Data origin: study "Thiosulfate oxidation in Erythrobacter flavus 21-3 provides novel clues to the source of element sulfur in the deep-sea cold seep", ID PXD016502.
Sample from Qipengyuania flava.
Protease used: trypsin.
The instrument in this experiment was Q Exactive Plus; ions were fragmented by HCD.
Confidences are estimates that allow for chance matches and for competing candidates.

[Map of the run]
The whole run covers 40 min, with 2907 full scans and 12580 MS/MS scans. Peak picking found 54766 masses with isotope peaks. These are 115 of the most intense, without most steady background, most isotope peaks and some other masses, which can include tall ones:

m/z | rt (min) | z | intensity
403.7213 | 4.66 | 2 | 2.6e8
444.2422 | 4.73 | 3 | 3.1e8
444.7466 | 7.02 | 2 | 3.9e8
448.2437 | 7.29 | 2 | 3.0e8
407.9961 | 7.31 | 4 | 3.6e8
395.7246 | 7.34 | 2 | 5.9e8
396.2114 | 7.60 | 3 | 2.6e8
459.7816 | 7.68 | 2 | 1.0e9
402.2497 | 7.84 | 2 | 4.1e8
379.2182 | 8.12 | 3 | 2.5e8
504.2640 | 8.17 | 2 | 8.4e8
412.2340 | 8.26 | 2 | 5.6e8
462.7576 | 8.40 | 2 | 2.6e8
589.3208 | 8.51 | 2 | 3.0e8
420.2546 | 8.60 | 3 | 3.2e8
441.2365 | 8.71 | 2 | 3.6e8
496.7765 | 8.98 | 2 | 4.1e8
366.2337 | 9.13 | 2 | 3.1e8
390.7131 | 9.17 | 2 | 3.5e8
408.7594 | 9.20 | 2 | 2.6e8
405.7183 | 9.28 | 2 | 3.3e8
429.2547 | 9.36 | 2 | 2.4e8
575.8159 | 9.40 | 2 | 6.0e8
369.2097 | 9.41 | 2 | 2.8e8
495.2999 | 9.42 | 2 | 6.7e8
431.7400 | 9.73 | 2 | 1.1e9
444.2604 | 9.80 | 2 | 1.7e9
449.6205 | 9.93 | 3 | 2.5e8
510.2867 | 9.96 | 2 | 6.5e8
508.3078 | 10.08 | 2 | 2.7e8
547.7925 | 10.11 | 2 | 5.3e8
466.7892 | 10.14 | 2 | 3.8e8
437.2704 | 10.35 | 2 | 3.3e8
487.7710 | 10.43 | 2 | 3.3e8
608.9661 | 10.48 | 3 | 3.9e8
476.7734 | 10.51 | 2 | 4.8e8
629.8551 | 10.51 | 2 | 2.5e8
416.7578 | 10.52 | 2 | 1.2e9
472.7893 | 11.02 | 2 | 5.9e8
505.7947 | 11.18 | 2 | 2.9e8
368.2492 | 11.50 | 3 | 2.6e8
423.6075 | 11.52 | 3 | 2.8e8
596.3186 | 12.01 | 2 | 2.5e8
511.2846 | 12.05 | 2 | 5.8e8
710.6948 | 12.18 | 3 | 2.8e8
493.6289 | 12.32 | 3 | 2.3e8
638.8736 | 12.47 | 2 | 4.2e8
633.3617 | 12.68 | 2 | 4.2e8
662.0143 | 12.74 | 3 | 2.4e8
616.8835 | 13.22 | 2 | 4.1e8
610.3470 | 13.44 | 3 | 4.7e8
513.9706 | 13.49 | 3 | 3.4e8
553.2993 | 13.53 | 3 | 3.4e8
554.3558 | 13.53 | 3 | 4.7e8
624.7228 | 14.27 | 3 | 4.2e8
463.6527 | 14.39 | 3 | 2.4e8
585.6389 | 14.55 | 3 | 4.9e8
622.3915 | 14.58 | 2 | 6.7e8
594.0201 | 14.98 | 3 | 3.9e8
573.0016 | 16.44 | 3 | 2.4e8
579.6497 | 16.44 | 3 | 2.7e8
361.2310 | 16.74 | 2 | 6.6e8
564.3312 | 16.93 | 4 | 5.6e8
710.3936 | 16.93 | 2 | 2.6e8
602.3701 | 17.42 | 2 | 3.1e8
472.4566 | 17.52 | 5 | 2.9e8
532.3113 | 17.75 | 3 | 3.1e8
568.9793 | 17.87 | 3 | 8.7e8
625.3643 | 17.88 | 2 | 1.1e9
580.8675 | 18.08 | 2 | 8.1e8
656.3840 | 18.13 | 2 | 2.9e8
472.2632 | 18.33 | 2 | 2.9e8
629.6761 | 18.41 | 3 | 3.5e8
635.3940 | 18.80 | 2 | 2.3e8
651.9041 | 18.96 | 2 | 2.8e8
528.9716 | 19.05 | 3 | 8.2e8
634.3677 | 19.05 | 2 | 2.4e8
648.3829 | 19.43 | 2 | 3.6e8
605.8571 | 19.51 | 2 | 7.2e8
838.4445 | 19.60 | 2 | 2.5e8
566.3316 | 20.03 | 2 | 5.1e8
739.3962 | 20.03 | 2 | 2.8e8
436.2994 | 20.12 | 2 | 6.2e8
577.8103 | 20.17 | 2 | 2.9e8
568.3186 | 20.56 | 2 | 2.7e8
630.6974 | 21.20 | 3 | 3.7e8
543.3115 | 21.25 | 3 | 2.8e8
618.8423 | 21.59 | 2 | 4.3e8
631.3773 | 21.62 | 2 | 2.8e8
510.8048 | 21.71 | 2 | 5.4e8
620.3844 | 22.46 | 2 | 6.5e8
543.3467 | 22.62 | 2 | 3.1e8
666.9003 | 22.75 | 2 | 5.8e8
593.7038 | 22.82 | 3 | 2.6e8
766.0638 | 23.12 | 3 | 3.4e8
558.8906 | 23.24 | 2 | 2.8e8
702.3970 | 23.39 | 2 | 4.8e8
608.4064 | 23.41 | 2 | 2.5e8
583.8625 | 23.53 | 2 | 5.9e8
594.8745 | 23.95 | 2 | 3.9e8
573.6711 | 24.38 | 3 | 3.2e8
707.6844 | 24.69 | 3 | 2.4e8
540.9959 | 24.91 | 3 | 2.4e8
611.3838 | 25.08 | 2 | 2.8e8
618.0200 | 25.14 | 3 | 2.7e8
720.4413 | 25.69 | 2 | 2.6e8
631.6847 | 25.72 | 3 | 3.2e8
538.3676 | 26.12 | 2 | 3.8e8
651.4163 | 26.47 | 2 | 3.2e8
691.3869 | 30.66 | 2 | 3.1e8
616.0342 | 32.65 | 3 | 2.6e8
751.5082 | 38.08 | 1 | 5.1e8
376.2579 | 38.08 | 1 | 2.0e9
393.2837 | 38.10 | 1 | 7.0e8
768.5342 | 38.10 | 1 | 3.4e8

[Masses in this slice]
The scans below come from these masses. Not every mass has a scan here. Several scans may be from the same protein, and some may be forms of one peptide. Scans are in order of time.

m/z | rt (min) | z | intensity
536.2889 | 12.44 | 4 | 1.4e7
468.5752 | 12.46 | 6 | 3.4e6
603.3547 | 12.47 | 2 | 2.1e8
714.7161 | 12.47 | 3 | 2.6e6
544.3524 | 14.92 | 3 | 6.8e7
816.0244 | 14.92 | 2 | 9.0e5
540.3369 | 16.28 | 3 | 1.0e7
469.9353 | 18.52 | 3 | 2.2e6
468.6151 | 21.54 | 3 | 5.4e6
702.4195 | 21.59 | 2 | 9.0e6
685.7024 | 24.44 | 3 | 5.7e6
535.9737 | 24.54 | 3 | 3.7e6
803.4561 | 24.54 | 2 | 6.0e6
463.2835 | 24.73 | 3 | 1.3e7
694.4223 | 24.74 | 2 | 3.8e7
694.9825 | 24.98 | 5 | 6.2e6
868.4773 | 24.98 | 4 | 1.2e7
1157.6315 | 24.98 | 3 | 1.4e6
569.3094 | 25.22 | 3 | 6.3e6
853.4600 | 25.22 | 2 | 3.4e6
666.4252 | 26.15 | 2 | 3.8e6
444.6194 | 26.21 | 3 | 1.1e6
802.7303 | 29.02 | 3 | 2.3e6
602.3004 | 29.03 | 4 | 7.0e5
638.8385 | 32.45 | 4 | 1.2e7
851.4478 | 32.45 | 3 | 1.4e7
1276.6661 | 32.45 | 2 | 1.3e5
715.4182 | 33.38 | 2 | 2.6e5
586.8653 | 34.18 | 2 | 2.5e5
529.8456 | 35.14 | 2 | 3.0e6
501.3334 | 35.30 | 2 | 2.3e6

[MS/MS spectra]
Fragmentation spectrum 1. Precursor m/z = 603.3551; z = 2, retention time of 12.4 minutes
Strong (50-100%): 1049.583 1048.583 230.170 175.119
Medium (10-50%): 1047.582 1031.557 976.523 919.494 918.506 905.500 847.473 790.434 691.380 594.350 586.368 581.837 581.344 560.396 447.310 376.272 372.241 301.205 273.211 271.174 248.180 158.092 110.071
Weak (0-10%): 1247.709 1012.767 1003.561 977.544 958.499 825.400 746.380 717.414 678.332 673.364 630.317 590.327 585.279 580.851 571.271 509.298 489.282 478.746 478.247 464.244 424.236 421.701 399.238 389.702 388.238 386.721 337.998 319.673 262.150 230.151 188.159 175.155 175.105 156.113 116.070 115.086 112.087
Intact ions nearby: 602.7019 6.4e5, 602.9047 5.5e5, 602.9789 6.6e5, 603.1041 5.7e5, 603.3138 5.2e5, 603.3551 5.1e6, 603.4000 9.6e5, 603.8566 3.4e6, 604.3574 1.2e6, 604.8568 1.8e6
Possible sequences:
1. [TMT6plex]-ASTTTVGALR (99%)
Source protein: Toxic anion resistance protein (D0Y83_15550, A0A222ET88, Qipengyuania flava)
Peak labels: imm. R-17 112.087; y1-17 158.092; y1 175.119; tag ion 230.170; y2-17 271.174; a1 273.211; b1 301.205; b2 388.238; y4-17 399.238; b3 489.282; b4 590.327; precursor-18^2 594.350; b5-18 673.364; b5 691.380; y7 717.414; b7 847.473; y9 905.500; b8 918.506

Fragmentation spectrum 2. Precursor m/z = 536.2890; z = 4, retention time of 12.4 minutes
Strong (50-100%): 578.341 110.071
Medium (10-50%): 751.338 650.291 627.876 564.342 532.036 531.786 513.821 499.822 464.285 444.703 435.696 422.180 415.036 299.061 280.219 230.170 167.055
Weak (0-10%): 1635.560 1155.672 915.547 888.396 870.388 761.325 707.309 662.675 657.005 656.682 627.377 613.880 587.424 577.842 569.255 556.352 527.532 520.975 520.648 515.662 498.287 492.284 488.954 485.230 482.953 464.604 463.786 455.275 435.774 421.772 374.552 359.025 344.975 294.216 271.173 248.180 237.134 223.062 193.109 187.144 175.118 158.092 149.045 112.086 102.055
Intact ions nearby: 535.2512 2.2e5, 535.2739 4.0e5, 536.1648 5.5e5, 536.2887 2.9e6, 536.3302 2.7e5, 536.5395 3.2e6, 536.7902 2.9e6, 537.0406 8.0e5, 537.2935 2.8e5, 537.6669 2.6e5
Possible sequences:
1. [TMT6plex]-K[TMT6plex]PGEGVEVHTIDC[Carbamidomethyl]SR (99%)
Source protein: GTP pyrophosphokinase rsh (EKJ_07510, A0A3T1CFY3, Qipengyuania flava)
Peak labels: imm. E 102.055; imm. H 110.071; imm. R-17 112.086; y1-17 158.092; y1 175.118; tag ion 230.170; int(VH) 237.134; b1^2 294.216; y3 422.180; y7-18^2 435.696; b4^2 435.774; y7^2 444.703; b5-18^2 455.275; b5^2 464.285; b9^3 464.604; y8-18^2 485.230; b10^3 498.287; b6^2 513.821; precursor-18^4 531.786; precursor-17^4 532.036; int(PGEGVE) 569.255; b7^2 578.341; b1 587.424; b8^2 627.876; y5 650.291; b14^3 656.682; y6 751.338; y7-18 870.388; y7 888.396; b7 1155.672

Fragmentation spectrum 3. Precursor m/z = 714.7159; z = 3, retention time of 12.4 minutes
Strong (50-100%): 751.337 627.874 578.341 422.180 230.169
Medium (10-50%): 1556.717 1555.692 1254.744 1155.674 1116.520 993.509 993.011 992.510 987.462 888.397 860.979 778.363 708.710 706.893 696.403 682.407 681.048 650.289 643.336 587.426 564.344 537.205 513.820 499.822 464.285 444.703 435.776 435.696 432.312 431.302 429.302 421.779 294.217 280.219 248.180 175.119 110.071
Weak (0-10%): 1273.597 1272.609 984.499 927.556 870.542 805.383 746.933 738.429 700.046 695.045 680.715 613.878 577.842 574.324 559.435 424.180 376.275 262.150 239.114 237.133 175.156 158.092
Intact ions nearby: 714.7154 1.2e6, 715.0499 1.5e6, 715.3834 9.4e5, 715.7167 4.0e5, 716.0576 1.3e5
Same neutral mass as scan 2, in a different charge state and at about the same time. Shared peaks include that scan's b7^2, b8^2, y1, y3, y5, y6, y7 and y7^2.
Possible sequences:
1. [TMT6plex]-K[TMT6plex]PGEGVEVHTIDC[Carbamidomethyl]SR (99%)
Source protein: GTP pyrophosphokinase rsh (EKJ_07510, A0A3T1CFY3, Qipengyuania flava)
Peak labels: imm. H 110.071; y1-17 158.092; y1 175.119; tag ion 230.169; int(VH) 237.133; int(HT) 239.114; y2 262.150; b1^2 294.217; y3 422.180; y7-18^2 435.696; b4^2 435.776; y7^2 444.703; b5^2 464.285; b6^2 513.820; y4 537.205; a1 559.435; b7^2 578.341; b1 587.426; b8^2 627.874; y5 650.289; b9^2 696.403; precursor-18^3 708.710; b10^2 746.933; y6 751.337; y14^2 778.363; b12^2 860.979; b4 870.542; y7 888.397; b5 927.556; y8 987.462; y9 1116.520; b7 1155.674; b8 1254.744; y11 1272.609

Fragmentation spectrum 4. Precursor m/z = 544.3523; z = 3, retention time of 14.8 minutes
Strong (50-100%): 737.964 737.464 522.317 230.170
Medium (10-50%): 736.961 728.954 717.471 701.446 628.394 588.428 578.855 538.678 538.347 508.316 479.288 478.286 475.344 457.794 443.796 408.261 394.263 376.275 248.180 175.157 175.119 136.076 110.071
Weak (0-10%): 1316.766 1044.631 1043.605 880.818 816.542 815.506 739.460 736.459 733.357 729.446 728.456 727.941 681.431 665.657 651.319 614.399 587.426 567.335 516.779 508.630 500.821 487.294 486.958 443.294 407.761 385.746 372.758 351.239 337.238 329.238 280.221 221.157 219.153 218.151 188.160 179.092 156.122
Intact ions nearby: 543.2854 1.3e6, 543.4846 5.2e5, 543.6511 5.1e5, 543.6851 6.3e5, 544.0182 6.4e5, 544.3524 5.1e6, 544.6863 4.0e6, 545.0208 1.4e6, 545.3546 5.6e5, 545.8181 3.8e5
Possible sequences:
1. [TMT6plex]-K[TMT6plex]NNVELVK[TMT6plex] (99%)
Source protein: Toxic anion resistance protein (D0Y83_15550, A0A222ET88, Qipengyuania flava)
Peak labels: tag ion 230.170; b2^2 351.239; y1 376.275; b3^2 408.261; b4^2 457.794; y2 475.344; b5^2 522.317; precursor-18^3 538.347; precursor-17^3 538.678; b6^2 578.855; b1 587.426; y3 588.428; b7^2 628.394; y4 717.471; b3 815.506; y5 816.542; y7 1044.631

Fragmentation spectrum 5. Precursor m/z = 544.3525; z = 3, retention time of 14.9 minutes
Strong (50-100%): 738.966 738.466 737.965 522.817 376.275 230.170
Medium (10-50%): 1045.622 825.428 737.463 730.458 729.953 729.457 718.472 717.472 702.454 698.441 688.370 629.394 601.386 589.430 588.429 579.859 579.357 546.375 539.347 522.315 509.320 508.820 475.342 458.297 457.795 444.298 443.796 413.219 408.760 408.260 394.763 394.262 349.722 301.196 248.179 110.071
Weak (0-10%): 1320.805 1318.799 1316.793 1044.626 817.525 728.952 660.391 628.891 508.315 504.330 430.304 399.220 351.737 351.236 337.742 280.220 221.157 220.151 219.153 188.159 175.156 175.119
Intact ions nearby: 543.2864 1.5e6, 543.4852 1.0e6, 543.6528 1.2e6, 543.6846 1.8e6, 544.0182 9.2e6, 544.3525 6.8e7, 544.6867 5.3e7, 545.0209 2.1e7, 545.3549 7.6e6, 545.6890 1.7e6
The same precursor as scan 4 and at about the same time. Shared peaks include scan 4's b3^2, b4^2, b5^2, y1, y2, y3, y4 and y7.
Possible sequences:
1. [TMT6plex]-K[TMT6plex]NNVELVK[TMT6plex] (99%)
Source protein: Toxic anion resistance protein (D0Y83_15550, A0A222ET88, Qipengyuania flava)
Peak labels: tag ion 230.170; b2^2 351.236; y1 376.275; b3^2 408.260; b4^2 457.795; y2 475.342; b5^2 522.315; y7^2 522.817; y3 588.429; y4 717.472; y7 1044.626

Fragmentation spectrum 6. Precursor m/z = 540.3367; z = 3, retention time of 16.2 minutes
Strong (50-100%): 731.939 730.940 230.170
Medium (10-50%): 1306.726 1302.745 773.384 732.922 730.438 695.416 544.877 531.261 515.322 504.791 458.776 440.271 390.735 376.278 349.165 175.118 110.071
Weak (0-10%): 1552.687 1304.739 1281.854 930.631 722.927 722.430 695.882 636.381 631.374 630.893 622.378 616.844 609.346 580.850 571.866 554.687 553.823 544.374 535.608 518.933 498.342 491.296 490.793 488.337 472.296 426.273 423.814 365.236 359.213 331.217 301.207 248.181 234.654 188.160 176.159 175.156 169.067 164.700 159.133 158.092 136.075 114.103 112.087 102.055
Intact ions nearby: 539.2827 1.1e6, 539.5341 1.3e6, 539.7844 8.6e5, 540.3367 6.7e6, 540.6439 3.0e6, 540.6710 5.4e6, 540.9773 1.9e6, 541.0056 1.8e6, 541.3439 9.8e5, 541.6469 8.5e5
Possible sequences:
1. [TMT6plex]-EGDIELK[TMT6plex]K[TMT6plex] (99%)
Source protein: GNAT family N-acetyltransferase (D0Y83_05865, A0A5P6NCE5, Qipengyuania flava)
Peak labels: imm. E 102.055; tag ion 230.170; a1 331.217; b1 359.213; y1 376.278; y3^2 423.814; y4^2 488.337; b3 531.261; y5^2 544.877; b7^2 622.378; y7^2 630.893; b5 773.384

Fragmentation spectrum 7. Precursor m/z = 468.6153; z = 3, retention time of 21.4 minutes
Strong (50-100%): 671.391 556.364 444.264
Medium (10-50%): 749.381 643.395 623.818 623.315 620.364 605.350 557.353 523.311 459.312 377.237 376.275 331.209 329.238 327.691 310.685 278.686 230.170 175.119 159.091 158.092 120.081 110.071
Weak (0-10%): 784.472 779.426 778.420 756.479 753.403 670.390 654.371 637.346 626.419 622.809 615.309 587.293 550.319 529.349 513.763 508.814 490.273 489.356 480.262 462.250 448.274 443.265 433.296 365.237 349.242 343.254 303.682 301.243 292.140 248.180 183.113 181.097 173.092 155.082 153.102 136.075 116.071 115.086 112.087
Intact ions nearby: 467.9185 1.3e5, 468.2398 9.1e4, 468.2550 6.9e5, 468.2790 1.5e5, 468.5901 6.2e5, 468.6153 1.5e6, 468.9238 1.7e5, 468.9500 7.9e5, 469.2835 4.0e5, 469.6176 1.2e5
Possible sequences:
1. [TMT6plex]-VDLNLPM[Oxidation]K[TMT6plex] (99%)
Source protein: Phosphoglycerate kinase (pgk, A0A3T1CIA2, Qipengyuania flava)
Peak labels: tag ion 230.170; y3-64^2 278.686; a1 301.243; y3^2 310.685; b1 329.238; y1 376.275; b2 444.264; y2-64 459.312; y2 523.311; a3 529.349; y3-64 556.364; b3 557.353; y3 620.364; a4 643.395; b4-17 654.371; b4 671.391; a5 756.479; b5 784.472

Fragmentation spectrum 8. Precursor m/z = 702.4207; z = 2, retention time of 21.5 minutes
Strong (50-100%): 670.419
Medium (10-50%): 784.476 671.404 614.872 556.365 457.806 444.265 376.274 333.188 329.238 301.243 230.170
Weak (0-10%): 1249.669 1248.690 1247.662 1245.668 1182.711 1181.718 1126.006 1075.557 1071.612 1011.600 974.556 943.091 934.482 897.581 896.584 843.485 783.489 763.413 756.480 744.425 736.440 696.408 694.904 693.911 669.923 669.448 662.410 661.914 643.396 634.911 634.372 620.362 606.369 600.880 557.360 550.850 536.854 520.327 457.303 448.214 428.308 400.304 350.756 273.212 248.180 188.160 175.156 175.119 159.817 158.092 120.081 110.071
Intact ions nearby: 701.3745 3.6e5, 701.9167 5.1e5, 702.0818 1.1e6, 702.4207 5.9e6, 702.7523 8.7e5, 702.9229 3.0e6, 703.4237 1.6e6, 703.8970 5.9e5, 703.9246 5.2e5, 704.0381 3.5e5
The same neutral mass as scan 7, in a different charge state and at about the same time. Recurring here: scan 7's b1, b2, b5, y1 and y3.
Possible sequences:
1. [TMT6plex]-VDLNLPM[Oxidation]K[TMT6plex] (99%)
Source protein: Phosphoglycerate kinase (pgk, A0A3T1CIA2, Qipengyuania flava)
Peak labels: tag ion 230.170; a1 301.243; b1 329.238; y1 376.274; b2 444.265; y3-64 556.365; y3 620.362; y4-64 669.448; precursor-64^2 670.419; precursor-17^2 693.911; a5 756.480; y5-64 783.489; b5 784.476; y7-64 1011.600

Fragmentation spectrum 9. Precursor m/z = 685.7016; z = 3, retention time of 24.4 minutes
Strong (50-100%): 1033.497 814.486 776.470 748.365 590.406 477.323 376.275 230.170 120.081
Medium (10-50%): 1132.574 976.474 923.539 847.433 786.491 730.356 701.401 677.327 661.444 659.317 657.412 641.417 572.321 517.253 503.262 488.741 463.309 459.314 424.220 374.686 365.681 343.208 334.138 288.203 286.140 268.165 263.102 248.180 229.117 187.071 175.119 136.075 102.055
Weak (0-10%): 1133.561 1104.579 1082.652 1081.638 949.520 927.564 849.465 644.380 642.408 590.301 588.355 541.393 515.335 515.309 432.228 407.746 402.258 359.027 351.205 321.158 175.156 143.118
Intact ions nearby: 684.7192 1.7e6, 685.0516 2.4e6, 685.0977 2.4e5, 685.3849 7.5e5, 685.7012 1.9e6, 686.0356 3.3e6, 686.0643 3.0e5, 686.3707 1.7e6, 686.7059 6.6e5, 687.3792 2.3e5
Possible sequences:
1. [TMT6plex]-SDASSAVEGVFDAITK[TMT6plex] (99%)
Source protein: Transcriptional regulator (EKJ_13600, A0A3T1CHW5, Qipengyuania flava)
Peak labels: imm. E 102.055; imm. F 120.081; int(DA) 187.071; int(VE) 229.117; tag ion 230.170; int(FD) 263.102; int(VEG) 286.140; int(FDA) 334.138; y1 376.275; b2 432.228; y2-18 459.314; y2 477.323; b3 503.262; b4 590.301; y3 590.406; b5-18 659.317; y4 661.444; b5 677.327; b6-18 730.356; b6 748.365; y5 776.470; b7 847.433; y6 923.539; b8 976.474; b9 1033.497; b10 1132.574

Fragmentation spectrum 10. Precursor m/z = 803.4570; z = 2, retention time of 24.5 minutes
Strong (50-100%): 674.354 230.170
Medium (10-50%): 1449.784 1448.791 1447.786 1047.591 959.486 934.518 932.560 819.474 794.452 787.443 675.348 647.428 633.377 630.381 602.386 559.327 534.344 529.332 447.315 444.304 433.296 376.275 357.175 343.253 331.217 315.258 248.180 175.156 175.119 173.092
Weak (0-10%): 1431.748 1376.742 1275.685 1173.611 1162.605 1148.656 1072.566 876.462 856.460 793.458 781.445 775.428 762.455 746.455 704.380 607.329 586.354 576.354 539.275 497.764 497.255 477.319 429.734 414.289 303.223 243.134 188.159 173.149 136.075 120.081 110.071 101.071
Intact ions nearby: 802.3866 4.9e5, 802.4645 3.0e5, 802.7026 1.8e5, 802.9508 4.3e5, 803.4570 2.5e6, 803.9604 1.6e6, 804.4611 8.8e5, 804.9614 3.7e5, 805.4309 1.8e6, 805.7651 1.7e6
Possible sequences:
1. [TMT6plex]-TLDDLGDITGK[TMT6plex] (99%)
Source protein: Phosphoglycerate kinase (pgk, A0A3T1CIA2, Qipengyuania flava)
Peak labels: tag ion 230.170; a1 303.223; b1 331.217; y1 376.275; y2 433.296; b2 444.304; y3 534.344; b3 559.327; y4 647.428; b4 674.354; y5 762.455; b5 787.443; precursor-18^2 794.452; y6 819.474; y7 932.560; b7 959.486; y8 1047.591; b8 1072.566; y9 1162.605; b9 1173.611; y10 1275.685

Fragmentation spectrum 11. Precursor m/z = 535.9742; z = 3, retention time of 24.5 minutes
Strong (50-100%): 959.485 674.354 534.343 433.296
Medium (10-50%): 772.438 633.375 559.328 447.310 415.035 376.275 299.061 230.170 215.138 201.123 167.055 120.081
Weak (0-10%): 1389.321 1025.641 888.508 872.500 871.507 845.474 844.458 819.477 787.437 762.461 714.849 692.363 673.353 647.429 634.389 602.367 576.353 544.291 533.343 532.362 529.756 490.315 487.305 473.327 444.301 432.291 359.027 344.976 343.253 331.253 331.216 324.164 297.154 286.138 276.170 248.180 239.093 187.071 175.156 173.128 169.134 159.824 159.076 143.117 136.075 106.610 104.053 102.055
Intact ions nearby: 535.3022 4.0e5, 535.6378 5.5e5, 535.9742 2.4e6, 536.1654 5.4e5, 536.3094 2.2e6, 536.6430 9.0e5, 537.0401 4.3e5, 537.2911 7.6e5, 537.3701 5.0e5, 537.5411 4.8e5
The same neutral mass as scan 10, at another charge and at about the same time. Recurring here: scan 10's b4, b5, b7, y1, y2, y3, y4 and y6.
Possible sequences:
1. [TMT6plex]-TLDDLGDITGK[TMT6plex] (99%)
Source protein: Phosphoglycerate kinase (pgk, A0A3T1CIA2, Qipengyuania flava)
Peak labels: int(TG) 159.076; int(IT) 215.138; tag ion 230.170; int(DLG) 286.138; b1 331.216; y1 376.275; y2 433.296; b2 444.301; y3 534.343; b3 559.328; y4 647.429; b4 674.354; b5 787.437; y6 819.477; b6 844.458; b7 959.485

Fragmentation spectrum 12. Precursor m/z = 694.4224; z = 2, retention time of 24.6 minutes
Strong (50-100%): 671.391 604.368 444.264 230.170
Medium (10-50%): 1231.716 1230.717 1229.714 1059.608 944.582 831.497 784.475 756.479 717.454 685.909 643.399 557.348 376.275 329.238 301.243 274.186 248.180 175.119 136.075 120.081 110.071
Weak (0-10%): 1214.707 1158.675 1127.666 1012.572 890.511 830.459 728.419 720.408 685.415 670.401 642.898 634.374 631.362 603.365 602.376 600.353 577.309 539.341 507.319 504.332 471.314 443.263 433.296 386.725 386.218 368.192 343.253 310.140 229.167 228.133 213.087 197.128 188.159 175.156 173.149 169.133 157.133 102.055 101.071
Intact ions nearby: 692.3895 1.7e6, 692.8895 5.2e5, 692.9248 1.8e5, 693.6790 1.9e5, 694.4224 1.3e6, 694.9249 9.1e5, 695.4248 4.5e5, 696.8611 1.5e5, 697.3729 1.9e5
Against scan 7, the neutral mass is about 15.99 Da lighter. Recurring here: scan 7's b1, b2, b3, b4, b5 and y1. Shifted by that mass: scan 7's y2 to 507.319, y3 to 604.368.
Possible sequences:
1. [TMT6plex]-VDLNLPMK[TMT6plex] (99%)
Source protein: Phosphoglycerate kinase (pgk, A0A3T1CIA2, Qipengyuania flava)
Peak labels: int(LN) 228.133; tag ion 230.170; a1 301.243; b1 329.238; y1 376.275; b2 444.264; y2 507.319; b3-18 539.341; b3 557.348; y3 604.368; a4 643.399; b4 671.391; precursor-18^2 685.415; precursor-17^2 685.909; y4 717.454; a5 756.479; b5 784.475; y5 831.497; y6 944.582; b7 1012.572; y7 1059.608

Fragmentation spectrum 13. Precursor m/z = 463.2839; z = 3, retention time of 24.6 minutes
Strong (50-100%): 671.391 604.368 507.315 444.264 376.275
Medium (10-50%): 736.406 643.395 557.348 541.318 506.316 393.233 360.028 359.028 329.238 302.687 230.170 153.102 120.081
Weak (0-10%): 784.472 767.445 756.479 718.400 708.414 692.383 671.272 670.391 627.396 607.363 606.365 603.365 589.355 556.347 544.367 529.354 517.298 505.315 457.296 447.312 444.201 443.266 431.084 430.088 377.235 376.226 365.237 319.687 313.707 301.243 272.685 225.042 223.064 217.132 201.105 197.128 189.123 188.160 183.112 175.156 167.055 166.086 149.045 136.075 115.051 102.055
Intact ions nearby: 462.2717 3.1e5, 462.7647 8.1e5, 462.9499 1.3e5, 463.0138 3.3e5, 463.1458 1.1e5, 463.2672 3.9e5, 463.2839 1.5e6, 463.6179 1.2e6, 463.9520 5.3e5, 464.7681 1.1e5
The same neutral mass as scan 12, at another charge and at about the same time. Shared peaks include scan 12's b1, b2, b3, b4, b5, y1, y2 and y3.
Possible sequences:
1. [TMT6plex]-VDLNLPMK[TMT6plex] (99%)
Source protein: Phosphoglycerate kinase (pgk, A0A3T1CIA2, Qipengyuania flava)
Peak labels: tag ion 230.170; a1 301.243; y3^2 302.687; b1 329.238; y1 376.275; b2 444.264; y2 507.315; a3 529.354; b3 557.348; y3 604.368; a4 643.395; b4 671.391; a5 756.479; b5-17 767.445; b5 784.472

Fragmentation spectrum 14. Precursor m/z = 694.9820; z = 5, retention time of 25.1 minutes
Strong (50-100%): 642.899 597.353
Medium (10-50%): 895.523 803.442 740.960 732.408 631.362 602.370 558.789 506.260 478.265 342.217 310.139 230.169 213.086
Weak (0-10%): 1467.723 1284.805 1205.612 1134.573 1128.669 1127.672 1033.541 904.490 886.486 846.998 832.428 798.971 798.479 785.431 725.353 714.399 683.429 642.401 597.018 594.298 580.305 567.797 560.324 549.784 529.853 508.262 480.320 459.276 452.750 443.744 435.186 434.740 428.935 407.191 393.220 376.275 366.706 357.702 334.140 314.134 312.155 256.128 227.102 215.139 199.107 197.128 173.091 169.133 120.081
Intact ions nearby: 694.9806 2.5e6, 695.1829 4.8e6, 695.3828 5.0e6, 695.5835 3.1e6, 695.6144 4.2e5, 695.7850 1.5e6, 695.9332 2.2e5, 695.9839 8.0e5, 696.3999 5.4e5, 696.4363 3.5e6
Possible sequences:
1. [TMT6plex]-TQTATATETAFDLTPPDPVPEVK[TMT6plex]PEK[TMT6plex] (99%)
Source protein: Toxic anion resistance protein (D0Y83_15550, A0A222ET88, Qipengyuania flava)
Peak labels: imm. F 120.081; int(PV-28) 169.133; int(TA) 173.091; int(PV) 197.128; int(TP) 199.107; int(PD) 213.086; int(LT) 215.139; int(PE) 227.102; tag ion 230.169; int(PPD) 310.139; int(DPV) 312.155; int(AFD) 334.140; y1 376.275; int(PPDP) 407.191; y7^3 428.935; int(TAFD) 435.186; b2 459.276; y4^2 480.320; int(PPDPV) 506.260; y5^2 529.853; b3 560.324; y12^3 597.353; y3 602.370; b4 631.362; y7^2 642.899; y8-18^2 683.429; b5-18 714.399; b5 732.408; y9^2 740.960; b6-18 785.431; y10^2 798.479; b6 803.442; y11^2 846.998; b7-18 886.486; y12^2 895.523; b7 904.490; b8 1033.541; b9 1134.573; b10 1205.612; y7 1284.805; b12 1467.723

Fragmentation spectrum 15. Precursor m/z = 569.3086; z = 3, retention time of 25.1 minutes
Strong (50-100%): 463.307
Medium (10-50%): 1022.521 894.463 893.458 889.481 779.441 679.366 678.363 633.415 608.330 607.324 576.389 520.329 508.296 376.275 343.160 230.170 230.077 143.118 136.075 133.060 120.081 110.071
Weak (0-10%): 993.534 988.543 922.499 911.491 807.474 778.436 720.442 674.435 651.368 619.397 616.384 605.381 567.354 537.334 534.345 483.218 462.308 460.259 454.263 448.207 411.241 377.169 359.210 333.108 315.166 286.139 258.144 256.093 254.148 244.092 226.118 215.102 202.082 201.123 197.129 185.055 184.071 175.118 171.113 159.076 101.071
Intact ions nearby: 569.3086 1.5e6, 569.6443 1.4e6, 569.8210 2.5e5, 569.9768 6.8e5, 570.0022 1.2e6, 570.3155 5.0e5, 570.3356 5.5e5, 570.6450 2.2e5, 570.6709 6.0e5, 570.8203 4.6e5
Possible sequences:
1. NDLISAVADSSGLSK[TMT6plex] (99%)
Source protein: Transcriptional regulator (EKJ_13600, A0A3T1CHW5, Qipengyuania flava)
Peak labels: a2 202.082; b2 230.077; tag ion 230.170; int(SAV) 258.144; int(VAD) 286.139; a3 315.166; b3 343.160; y1 376.275; y2 463.307; y3 576.389; y4-17 616.384; y4 633.415; y5 720.442; y6 807.474; y7 922.499; y8 993.534

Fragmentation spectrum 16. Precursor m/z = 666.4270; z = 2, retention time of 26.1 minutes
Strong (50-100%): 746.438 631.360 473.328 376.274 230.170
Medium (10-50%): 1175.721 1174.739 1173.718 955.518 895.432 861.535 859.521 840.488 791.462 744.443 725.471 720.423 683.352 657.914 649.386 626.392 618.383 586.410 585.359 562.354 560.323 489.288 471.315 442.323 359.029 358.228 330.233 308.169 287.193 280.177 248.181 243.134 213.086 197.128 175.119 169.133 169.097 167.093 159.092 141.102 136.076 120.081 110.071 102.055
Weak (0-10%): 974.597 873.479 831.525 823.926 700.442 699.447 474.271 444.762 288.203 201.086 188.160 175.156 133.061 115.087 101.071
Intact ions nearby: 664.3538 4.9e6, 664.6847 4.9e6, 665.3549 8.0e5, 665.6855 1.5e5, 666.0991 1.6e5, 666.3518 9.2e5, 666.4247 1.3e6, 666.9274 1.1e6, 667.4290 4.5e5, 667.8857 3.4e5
Possible sequences:
1. [TMT6plex]-GALFQLPK[TMT6plex] (99%)
Source protein: GTP pyrophosphokinase rsh (EKJ_07510, A0A3T1CFY3, Qipengyuania flava)
Peak labels: imm. Q 101.071; imm. F 120.081; tag ion 230.170; b1 287.193; a2 330.233; b2 358.228; y1 376.274; b3 471.315; y2 473.328; y3 586.410; b4 618.383; precursor-17^2 657.914; b5 746.438; a6 831.525; b6 859.521; y5 861.535

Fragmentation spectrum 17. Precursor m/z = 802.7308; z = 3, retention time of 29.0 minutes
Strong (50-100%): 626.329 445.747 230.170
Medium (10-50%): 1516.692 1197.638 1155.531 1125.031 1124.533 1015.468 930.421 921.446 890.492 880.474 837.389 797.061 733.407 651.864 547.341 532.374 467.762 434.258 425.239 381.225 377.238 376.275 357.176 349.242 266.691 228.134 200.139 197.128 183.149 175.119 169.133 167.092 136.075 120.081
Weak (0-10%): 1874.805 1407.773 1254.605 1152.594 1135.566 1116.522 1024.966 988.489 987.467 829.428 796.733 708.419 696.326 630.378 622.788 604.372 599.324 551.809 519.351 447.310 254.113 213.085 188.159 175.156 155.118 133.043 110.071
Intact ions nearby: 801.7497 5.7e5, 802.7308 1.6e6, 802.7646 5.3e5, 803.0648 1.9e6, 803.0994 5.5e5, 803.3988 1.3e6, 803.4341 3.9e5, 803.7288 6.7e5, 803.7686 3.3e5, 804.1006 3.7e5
Possible sequences:
1. [TMT6plex]-FGIGEFC[Carbamidomethyl]DVFDENDRK[TMT6plex] (99%)
Source protein: Acyl-CoA synthetase (D0Y83_00725, A0A5P6N7Q7, Qipengyuania flava)
Peak labels: imm. F 120.081; imm. C(cam) 133.043; int(GIG) 228.134; tag ion 230.170; y2^2 266.691; a1 349.242; int(GIGE) 357.176; y1 376.275; b1 377.238; y4^2 381.225; b2 434.258; y5^2 445.747; a3 519.351; y2 532.374; b3 547.341; b4 604.372; y8^2 626.329; y3-17 630.378; b5 733.407; precursor-18^3 796.733; precursor-17^3 797.061; y11^2 837.389; b6 880.474; y5 890.492; y13^2 930.421; y6-17 988.489; y15^2 1015.468; y7-17 1135.566; y7 1152.594; b8 1155.531; b9 1254.605; b11 1516.692; b14 1874.805

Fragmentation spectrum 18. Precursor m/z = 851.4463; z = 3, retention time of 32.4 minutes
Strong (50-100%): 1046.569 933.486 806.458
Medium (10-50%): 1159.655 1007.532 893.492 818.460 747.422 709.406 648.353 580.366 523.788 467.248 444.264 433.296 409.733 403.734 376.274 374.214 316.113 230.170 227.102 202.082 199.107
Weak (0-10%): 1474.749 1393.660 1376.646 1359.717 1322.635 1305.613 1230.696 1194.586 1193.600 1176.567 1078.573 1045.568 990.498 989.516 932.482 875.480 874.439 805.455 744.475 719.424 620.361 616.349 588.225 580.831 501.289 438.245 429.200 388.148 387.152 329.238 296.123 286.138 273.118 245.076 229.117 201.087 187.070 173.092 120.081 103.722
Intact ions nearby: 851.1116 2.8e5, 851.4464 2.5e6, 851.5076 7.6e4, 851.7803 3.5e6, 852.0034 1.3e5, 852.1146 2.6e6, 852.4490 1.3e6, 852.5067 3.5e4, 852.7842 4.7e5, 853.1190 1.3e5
Possible sequences:
1. [TMT6plex]-VDGFVADLIAEDANSPEFGK[TMT6plex] (99%)
Source protein: Toxic anion resistance protein (D0Y83_15550, A0A222ET88, Qipengyuania flava)
Peak labels: imm. F 120.081; int(AE-28) 173.092; int(AD) 187.070; int(PE-28) 199.107; int(AE) 201.087; int(NS) 202.082; int(PE) 227.102; int(DL) 229.117; tag ion 230.170; int(ED) 245.076; int(ANS) 273.118; int(VAD) 286.138; int(AED) 316.113; b1 329.238; y1 376.274; int(AEDA) 387.152; int(DANS) 388.148; y5^2 403.734; int(IAED) 429.200; y2 433.296; y6-18^2 438.245; b2 444.264; b3 501.289; y3 580.366; a4 620.361; b4 648.353; y4 709.406; a5 719.424; b5 747.422; y5 806.458; b6 818.460; y6-18 875.480; y6 893.492; b7 933.486; y7-18 989.516; y7-17 990.498; y7 1007.532; b8 1046.569; y8 1078.573; b9 1159.655; y9-17 1176.567; y9 1193.600; b10 1230.696; y10-17 1305.613; y10 1322.635; y11-17 1376.646; b12 1474.749

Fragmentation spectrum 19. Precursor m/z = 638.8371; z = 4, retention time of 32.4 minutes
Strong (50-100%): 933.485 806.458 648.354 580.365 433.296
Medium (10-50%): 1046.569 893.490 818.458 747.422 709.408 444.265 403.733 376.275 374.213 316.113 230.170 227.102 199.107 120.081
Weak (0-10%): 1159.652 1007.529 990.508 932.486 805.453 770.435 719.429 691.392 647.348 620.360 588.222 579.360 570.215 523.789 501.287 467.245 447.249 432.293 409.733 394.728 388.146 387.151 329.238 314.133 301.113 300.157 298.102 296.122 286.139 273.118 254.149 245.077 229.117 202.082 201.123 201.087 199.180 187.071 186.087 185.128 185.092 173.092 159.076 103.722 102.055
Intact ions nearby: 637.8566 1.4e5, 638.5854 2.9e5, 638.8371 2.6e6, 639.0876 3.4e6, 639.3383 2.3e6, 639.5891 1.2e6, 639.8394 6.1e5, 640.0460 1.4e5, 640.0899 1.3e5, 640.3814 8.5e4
Same neutral mass as scan 18, at another charge and at about the same time. Recurring here: scan 18's y1, y2, y3, y4, y5, y5^2, y6 and y7.
Possible sequences:
1. [TMT6plex]-VDGFVADLIAEDANSPEFGK[TMT6plex] (99%)
Source protein: Toxic anion resistance protein (D0Y83_15550, A0A222ET88, Qipengyuania flava)
Peak labels: imm. E 102.055; imm. F 120.081; int(AD-28) 159.076; int(AE-28) 173.092; int(SP) 185.092; int(IA) 185.128; int(AN) 186.087; int(AD) 187.071; int(PE-28) 199.107; int(AE) 201.087; int(DL-28) 201.123; int(NS) 202.082; int(PE) 227.102; int(DL) 229.117; tag ion 230.170; int(ED) 245.077; int(ANS) 273.118; int(VAD) 286.139; int(SPE-18) 296.122; int(AED-18) 298.102; int(ADL) 300.157; int(DAN) 301.113; int(SPE) 314.133; int(AED) 316.113; b1 329.238; y1 376.275; int(AEDA) 387.151; int(DANS) 388.146; y5-18^2 394.728; y5^2 403.733; y2 433.296; b2 444.265; y6^2 447.249; b3 501.287; y3 580.365; a4 620.360; b4 648.354; y4-18 691.392; y4 709.408; a5 719.429; b5 747.422; y5 806.458; b6 818.458; y6 893.490; b7 933.485; y7-17 990.508; y7 1007.529; b8 1046.569; b9 1159.652

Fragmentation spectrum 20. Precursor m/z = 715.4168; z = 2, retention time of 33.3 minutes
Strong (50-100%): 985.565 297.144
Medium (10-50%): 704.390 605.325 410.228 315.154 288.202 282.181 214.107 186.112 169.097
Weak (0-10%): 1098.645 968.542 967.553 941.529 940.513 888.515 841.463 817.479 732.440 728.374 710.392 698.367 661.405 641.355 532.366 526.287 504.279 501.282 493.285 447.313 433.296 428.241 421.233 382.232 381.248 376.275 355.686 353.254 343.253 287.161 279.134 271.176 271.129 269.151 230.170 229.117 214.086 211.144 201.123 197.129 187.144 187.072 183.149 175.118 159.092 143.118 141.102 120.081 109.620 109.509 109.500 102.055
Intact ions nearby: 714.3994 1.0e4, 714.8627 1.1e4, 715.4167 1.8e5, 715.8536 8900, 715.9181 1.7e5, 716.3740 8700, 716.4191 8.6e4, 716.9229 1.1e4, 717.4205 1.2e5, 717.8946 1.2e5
Possible sequences: not identified

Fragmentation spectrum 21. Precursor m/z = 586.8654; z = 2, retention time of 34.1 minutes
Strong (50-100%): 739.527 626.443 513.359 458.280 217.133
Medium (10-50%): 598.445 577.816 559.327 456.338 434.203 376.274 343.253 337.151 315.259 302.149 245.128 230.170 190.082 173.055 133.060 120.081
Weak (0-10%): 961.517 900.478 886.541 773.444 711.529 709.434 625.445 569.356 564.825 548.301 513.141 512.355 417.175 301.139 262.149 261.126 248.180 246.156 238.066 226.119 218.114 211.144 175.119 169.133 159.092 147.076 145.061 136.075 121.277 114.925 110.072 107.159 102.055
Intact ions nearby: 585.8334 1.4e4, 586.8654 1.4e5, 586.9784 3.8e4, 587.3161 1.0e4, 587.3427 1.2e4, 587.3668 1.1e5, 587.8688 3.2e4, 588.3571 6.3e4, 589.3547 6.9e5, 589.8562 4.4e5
Possible sequences:
1. [TMT6plex]-ILGIIPFGN (99%)
Source protein: Toxic anion resistance protein (D0Y83_15550, A0A222ET88, Qipengyuania flava)
Peak labels: imm. F 120.081; y1 133.060; y2-17 173.055; y2 190.082; int(IP) 211.144; int(PF-28) 217.133; tag ion 230.170; int(PF) 245.128; int(PFG) 302.149; a1 315.259; y3 337.151; b1 343.253; y4-17 417.175; y4 434.203; b2 456.338; b3 513.359; a4 598.445; b4 626.443; a5 711.529; b5 739.527

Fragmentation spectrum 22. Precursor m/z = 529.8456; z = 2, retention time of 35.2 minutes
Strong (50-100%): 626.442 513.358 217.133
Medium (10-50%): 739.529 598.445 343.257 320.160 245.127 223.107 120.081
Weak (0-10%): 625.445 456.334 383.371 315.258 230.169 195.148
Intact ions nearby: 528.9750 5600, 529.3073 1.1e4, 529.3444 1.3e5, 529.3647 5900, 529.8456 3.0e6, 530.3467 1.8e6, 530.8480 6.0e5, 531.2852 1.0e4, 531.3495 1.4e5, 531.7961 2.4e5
Compared with scan 21, the neutral mass is about 114.04 Da lighter. Recurring here: that scan's b1, b2, b3, b4 and b5. Moved by the same mass: scan 21's y3 to 223.107 (y2 here), y4 to 320.160 (y3 here).
Possible sequences:
1. [TMT6plex]-ILGIIPFG (99%)
Source protein: Toxic anion resistance protein (D0Y83_15550, A0A222ET88, Qipengyuania flava)
Peak labels: imm. F 120.081; int(PF-28) 217.133; y2 223.107; tag ion 230.169; int(PF) 245.127; a1 315.258; y3 320.160; b1 343.257; b2 456.334; b3 513.358; a4 598.445; b4 626.442; b5 739.529

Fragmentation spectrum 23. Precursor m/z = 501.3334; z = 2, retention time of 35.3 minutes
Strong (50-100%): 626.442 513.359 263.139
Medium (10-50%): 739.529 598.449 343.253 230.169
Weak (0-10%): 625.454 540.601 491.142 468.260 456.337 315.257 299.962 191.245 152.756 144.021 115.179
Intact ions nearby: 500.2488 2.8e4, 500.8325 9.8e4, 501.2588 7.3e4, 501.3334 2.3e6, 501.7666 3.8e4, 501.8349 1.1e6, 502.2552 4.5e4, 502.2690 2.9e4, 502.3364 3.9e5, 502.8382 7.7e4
Against scan 22, the neutral mass is about 57.02 Da lighter. The peaks in common include scan 22's b1, b2, b3, b4 and b5. Shifted by that mass: scan 22's y3 to 263.139 (y2 here).
Possible sequences:
1. [TMT6plex]-ILGIIPF (98%)
Source protein: Toxic anion resistance protein (D0Y83_15550, A0A222ET88, Qipengyuania flava)
Peak labels: tag ion 230.169; y2 263.139; a1 315.257; b1 343.253; b2 456.337; b3 513.359; a4 598.449; b4 626.442; b5 739.529

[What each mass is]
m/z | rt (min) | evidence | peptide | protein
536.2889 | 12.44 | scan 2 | [TMT6plex]-K[TMT6plex]PGEGVEVHTIDC[Carbamidomethyl]SR | GTP pyrophosphokinase rsh (A0A3T1CFY3)
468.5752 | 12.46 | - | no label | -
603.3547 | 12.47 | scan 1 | [TMT6plex]-ASTTTVGALR | Toxic anion resistance protein (A0A222ET88)
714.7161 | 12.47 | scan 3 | [TMT6plex]-K[TMT6plex]PGEGVEVHTIDC[Carbamidomethyl]SR | GTP pyrophosphokinase rsh (A0A3T1CFY3)
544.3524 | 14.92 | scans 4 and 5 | [TMT6plex]-K[TMT6plex]NNVELVK[TMT6plex] | Toxic anion resistance protein (A0A222ET88)
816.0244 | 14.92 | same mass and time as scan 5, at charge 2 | [TMT6plex]-K[TMT6plex]NNVELVK[TMT6plex] | Toxic anion resistance protein (A0A222ET88)
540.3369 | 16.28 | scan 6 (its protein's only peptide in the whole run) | [TMT6plex]-EGDIELK[TMT6plex]K[TMT6plex] | GNAT family N-acetyltransferase (A0A5P6NCE5) (rests on one peptide)
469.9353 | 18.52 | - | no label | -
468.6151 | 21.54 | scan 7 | [TMT6plex]-VDLNLPM[Oxidation]K[TMT6plex] | pgk
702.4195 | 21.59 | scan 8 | [TMT6plex]-VDLNLPM[Oxidation]K[TMT6plex] | pgk
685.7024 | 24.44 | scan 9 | [TMT6plex]-SDASSAVEGVFDAITK[TMT6plex] | Transcriptional regulator (A0A3T1CHW5)
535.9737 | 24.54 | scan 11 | [TMT6plex]-TLDDLGDITGK[TMT6plex] | pgk
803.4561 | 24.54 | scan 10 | [TMT6plex]-TLDDLGDITGK[TMT6plex] | pgk
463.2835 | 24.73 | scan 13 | [TMT6plex]-VDLNLPMK[TMT6plex] | pgk
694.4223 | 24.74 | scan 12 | [TMT6plex]-VDLNLPMK[TMT6plex] | pgk
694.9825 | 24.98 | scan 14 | [TMT6plex]-TQTATATETAFDLTPPDPVPEVK[TMT6plex]PEK[TMT6plex] | Toxic anion resistance protein (A0A222ET88)
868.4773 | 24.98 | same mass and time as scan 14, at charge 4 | [TMT6plex]-TQTATATETAFDLTPPDPVPEVK[TMT6plex]PEK[TMT6plex] | Toxic anion resistance protein (A0A222ET88)
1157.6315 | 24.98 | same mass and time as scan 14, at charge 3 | [TMT6plex]-TQTATATETAFDLTPPDPVPEVK[TMT6plex]PEK[TMT6plex] | Toxic anion resistance protein (A0A222ET88)
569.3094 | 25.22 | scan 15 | NDLISAVADSSGLSK[TMT6plex] | Transcriptional regulator (A0A3T1CHW5)
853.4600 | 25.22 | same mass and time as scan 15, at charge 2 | NDLISAVADSSGLSK[TMT6plex] | Transcriptional regulator (A0A3T1CHW5)
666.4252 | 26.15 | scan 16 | [TMT6plex]-GALFQLPK[TMT6plex] | GTP pyrophosphokinase rsh (A0A3T1CFY3)
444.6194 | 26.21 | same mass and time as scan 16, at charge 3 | [TMT6plex]-GALFQLPK[TMT6plex] | GTP pyrophosphokinase rsh (A0A3T1CFY3)
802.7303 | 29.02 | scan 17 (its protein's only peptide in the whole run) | [TMT6plex]-FGIGEFC[Carbamidomethyl]DVFDENDRK[TMT6plex] | Acyl-CoA synthetase (A0A5P6N7Q7) (rests on one peptide)
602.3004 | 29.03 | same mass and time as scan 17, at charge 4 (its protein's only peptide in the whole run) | [TMT6plex]-FGIGEFC[Carbamidomethyl]DVFDENDRK[TMT6plex] | Acyl-CoA synthetase (A0A5P6N7Q7) (rests on one peptide)
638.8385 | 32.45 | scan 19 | [TMT6plex]-VDGFVADLIAEDANSPEFGK[TMT6plex] | Toxic anion resistance protein (A0A222ET88)
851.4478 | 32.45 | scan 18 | [TMT6plex]-VDGFVADLIAEDANSPEFGK[TMT6plex] | Toxic anion resistance protein (A0A222ET88)
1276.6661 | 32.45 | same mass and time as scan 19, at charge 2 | [TMT6plex]-VDGFVADLIAEDANSPEFGK[TMT6plex] | Toxic anion resistance protein (A0A222ET88)
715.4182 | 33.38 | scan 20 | no label | -
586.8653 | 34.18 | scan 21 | [TMT6plex]-ILGIIPFGN | Toxic anion resistance protein (A0A222ET88)
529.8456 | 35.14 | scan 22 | [TMT6plex]-ILGIIPFG | Toxic anion resistance protein (A0A222ET88)
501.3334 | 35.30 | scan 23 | [TMT6plex]-ILGIIPF | Toxic anion resistance protein (A0A222ET88)

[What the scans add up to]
- Scans 1, 4, 5, 14, 18, 19, 21, 22 and 23: 7 peptides of Toxic anion resistance protein (D0Y83_15550, A0A222ET88, Qipengyuania flava). These scans cover residues 6-31, 50-69, 134-142, 259-266 and 271-280 of its 404 residues.
- Scans 2, 3 and 16: 2 peptides of GTP pyrophosphokinase rsh (EKJ_07510, A0A3T1CFY3, Qipengyuania flava). These scans cover residues 412-419 and 607-621 of its 717 residues.
- Scans 7, 8, 10, 11, 12 and 13: 2 peptides of Phosphoglycerate kinase (pgk, A0A3T1CIA2, Qipengyuania flava). These scans cover residues 6-16 and 22-29 of its 399 residues.
- Scans 9 and 15: 2 peptides of Transcriptional regulator (EKJ_13600, A0A3T1CHW5, Qipengyuania flava). These scans cover residues 32-62 of its 118 residues.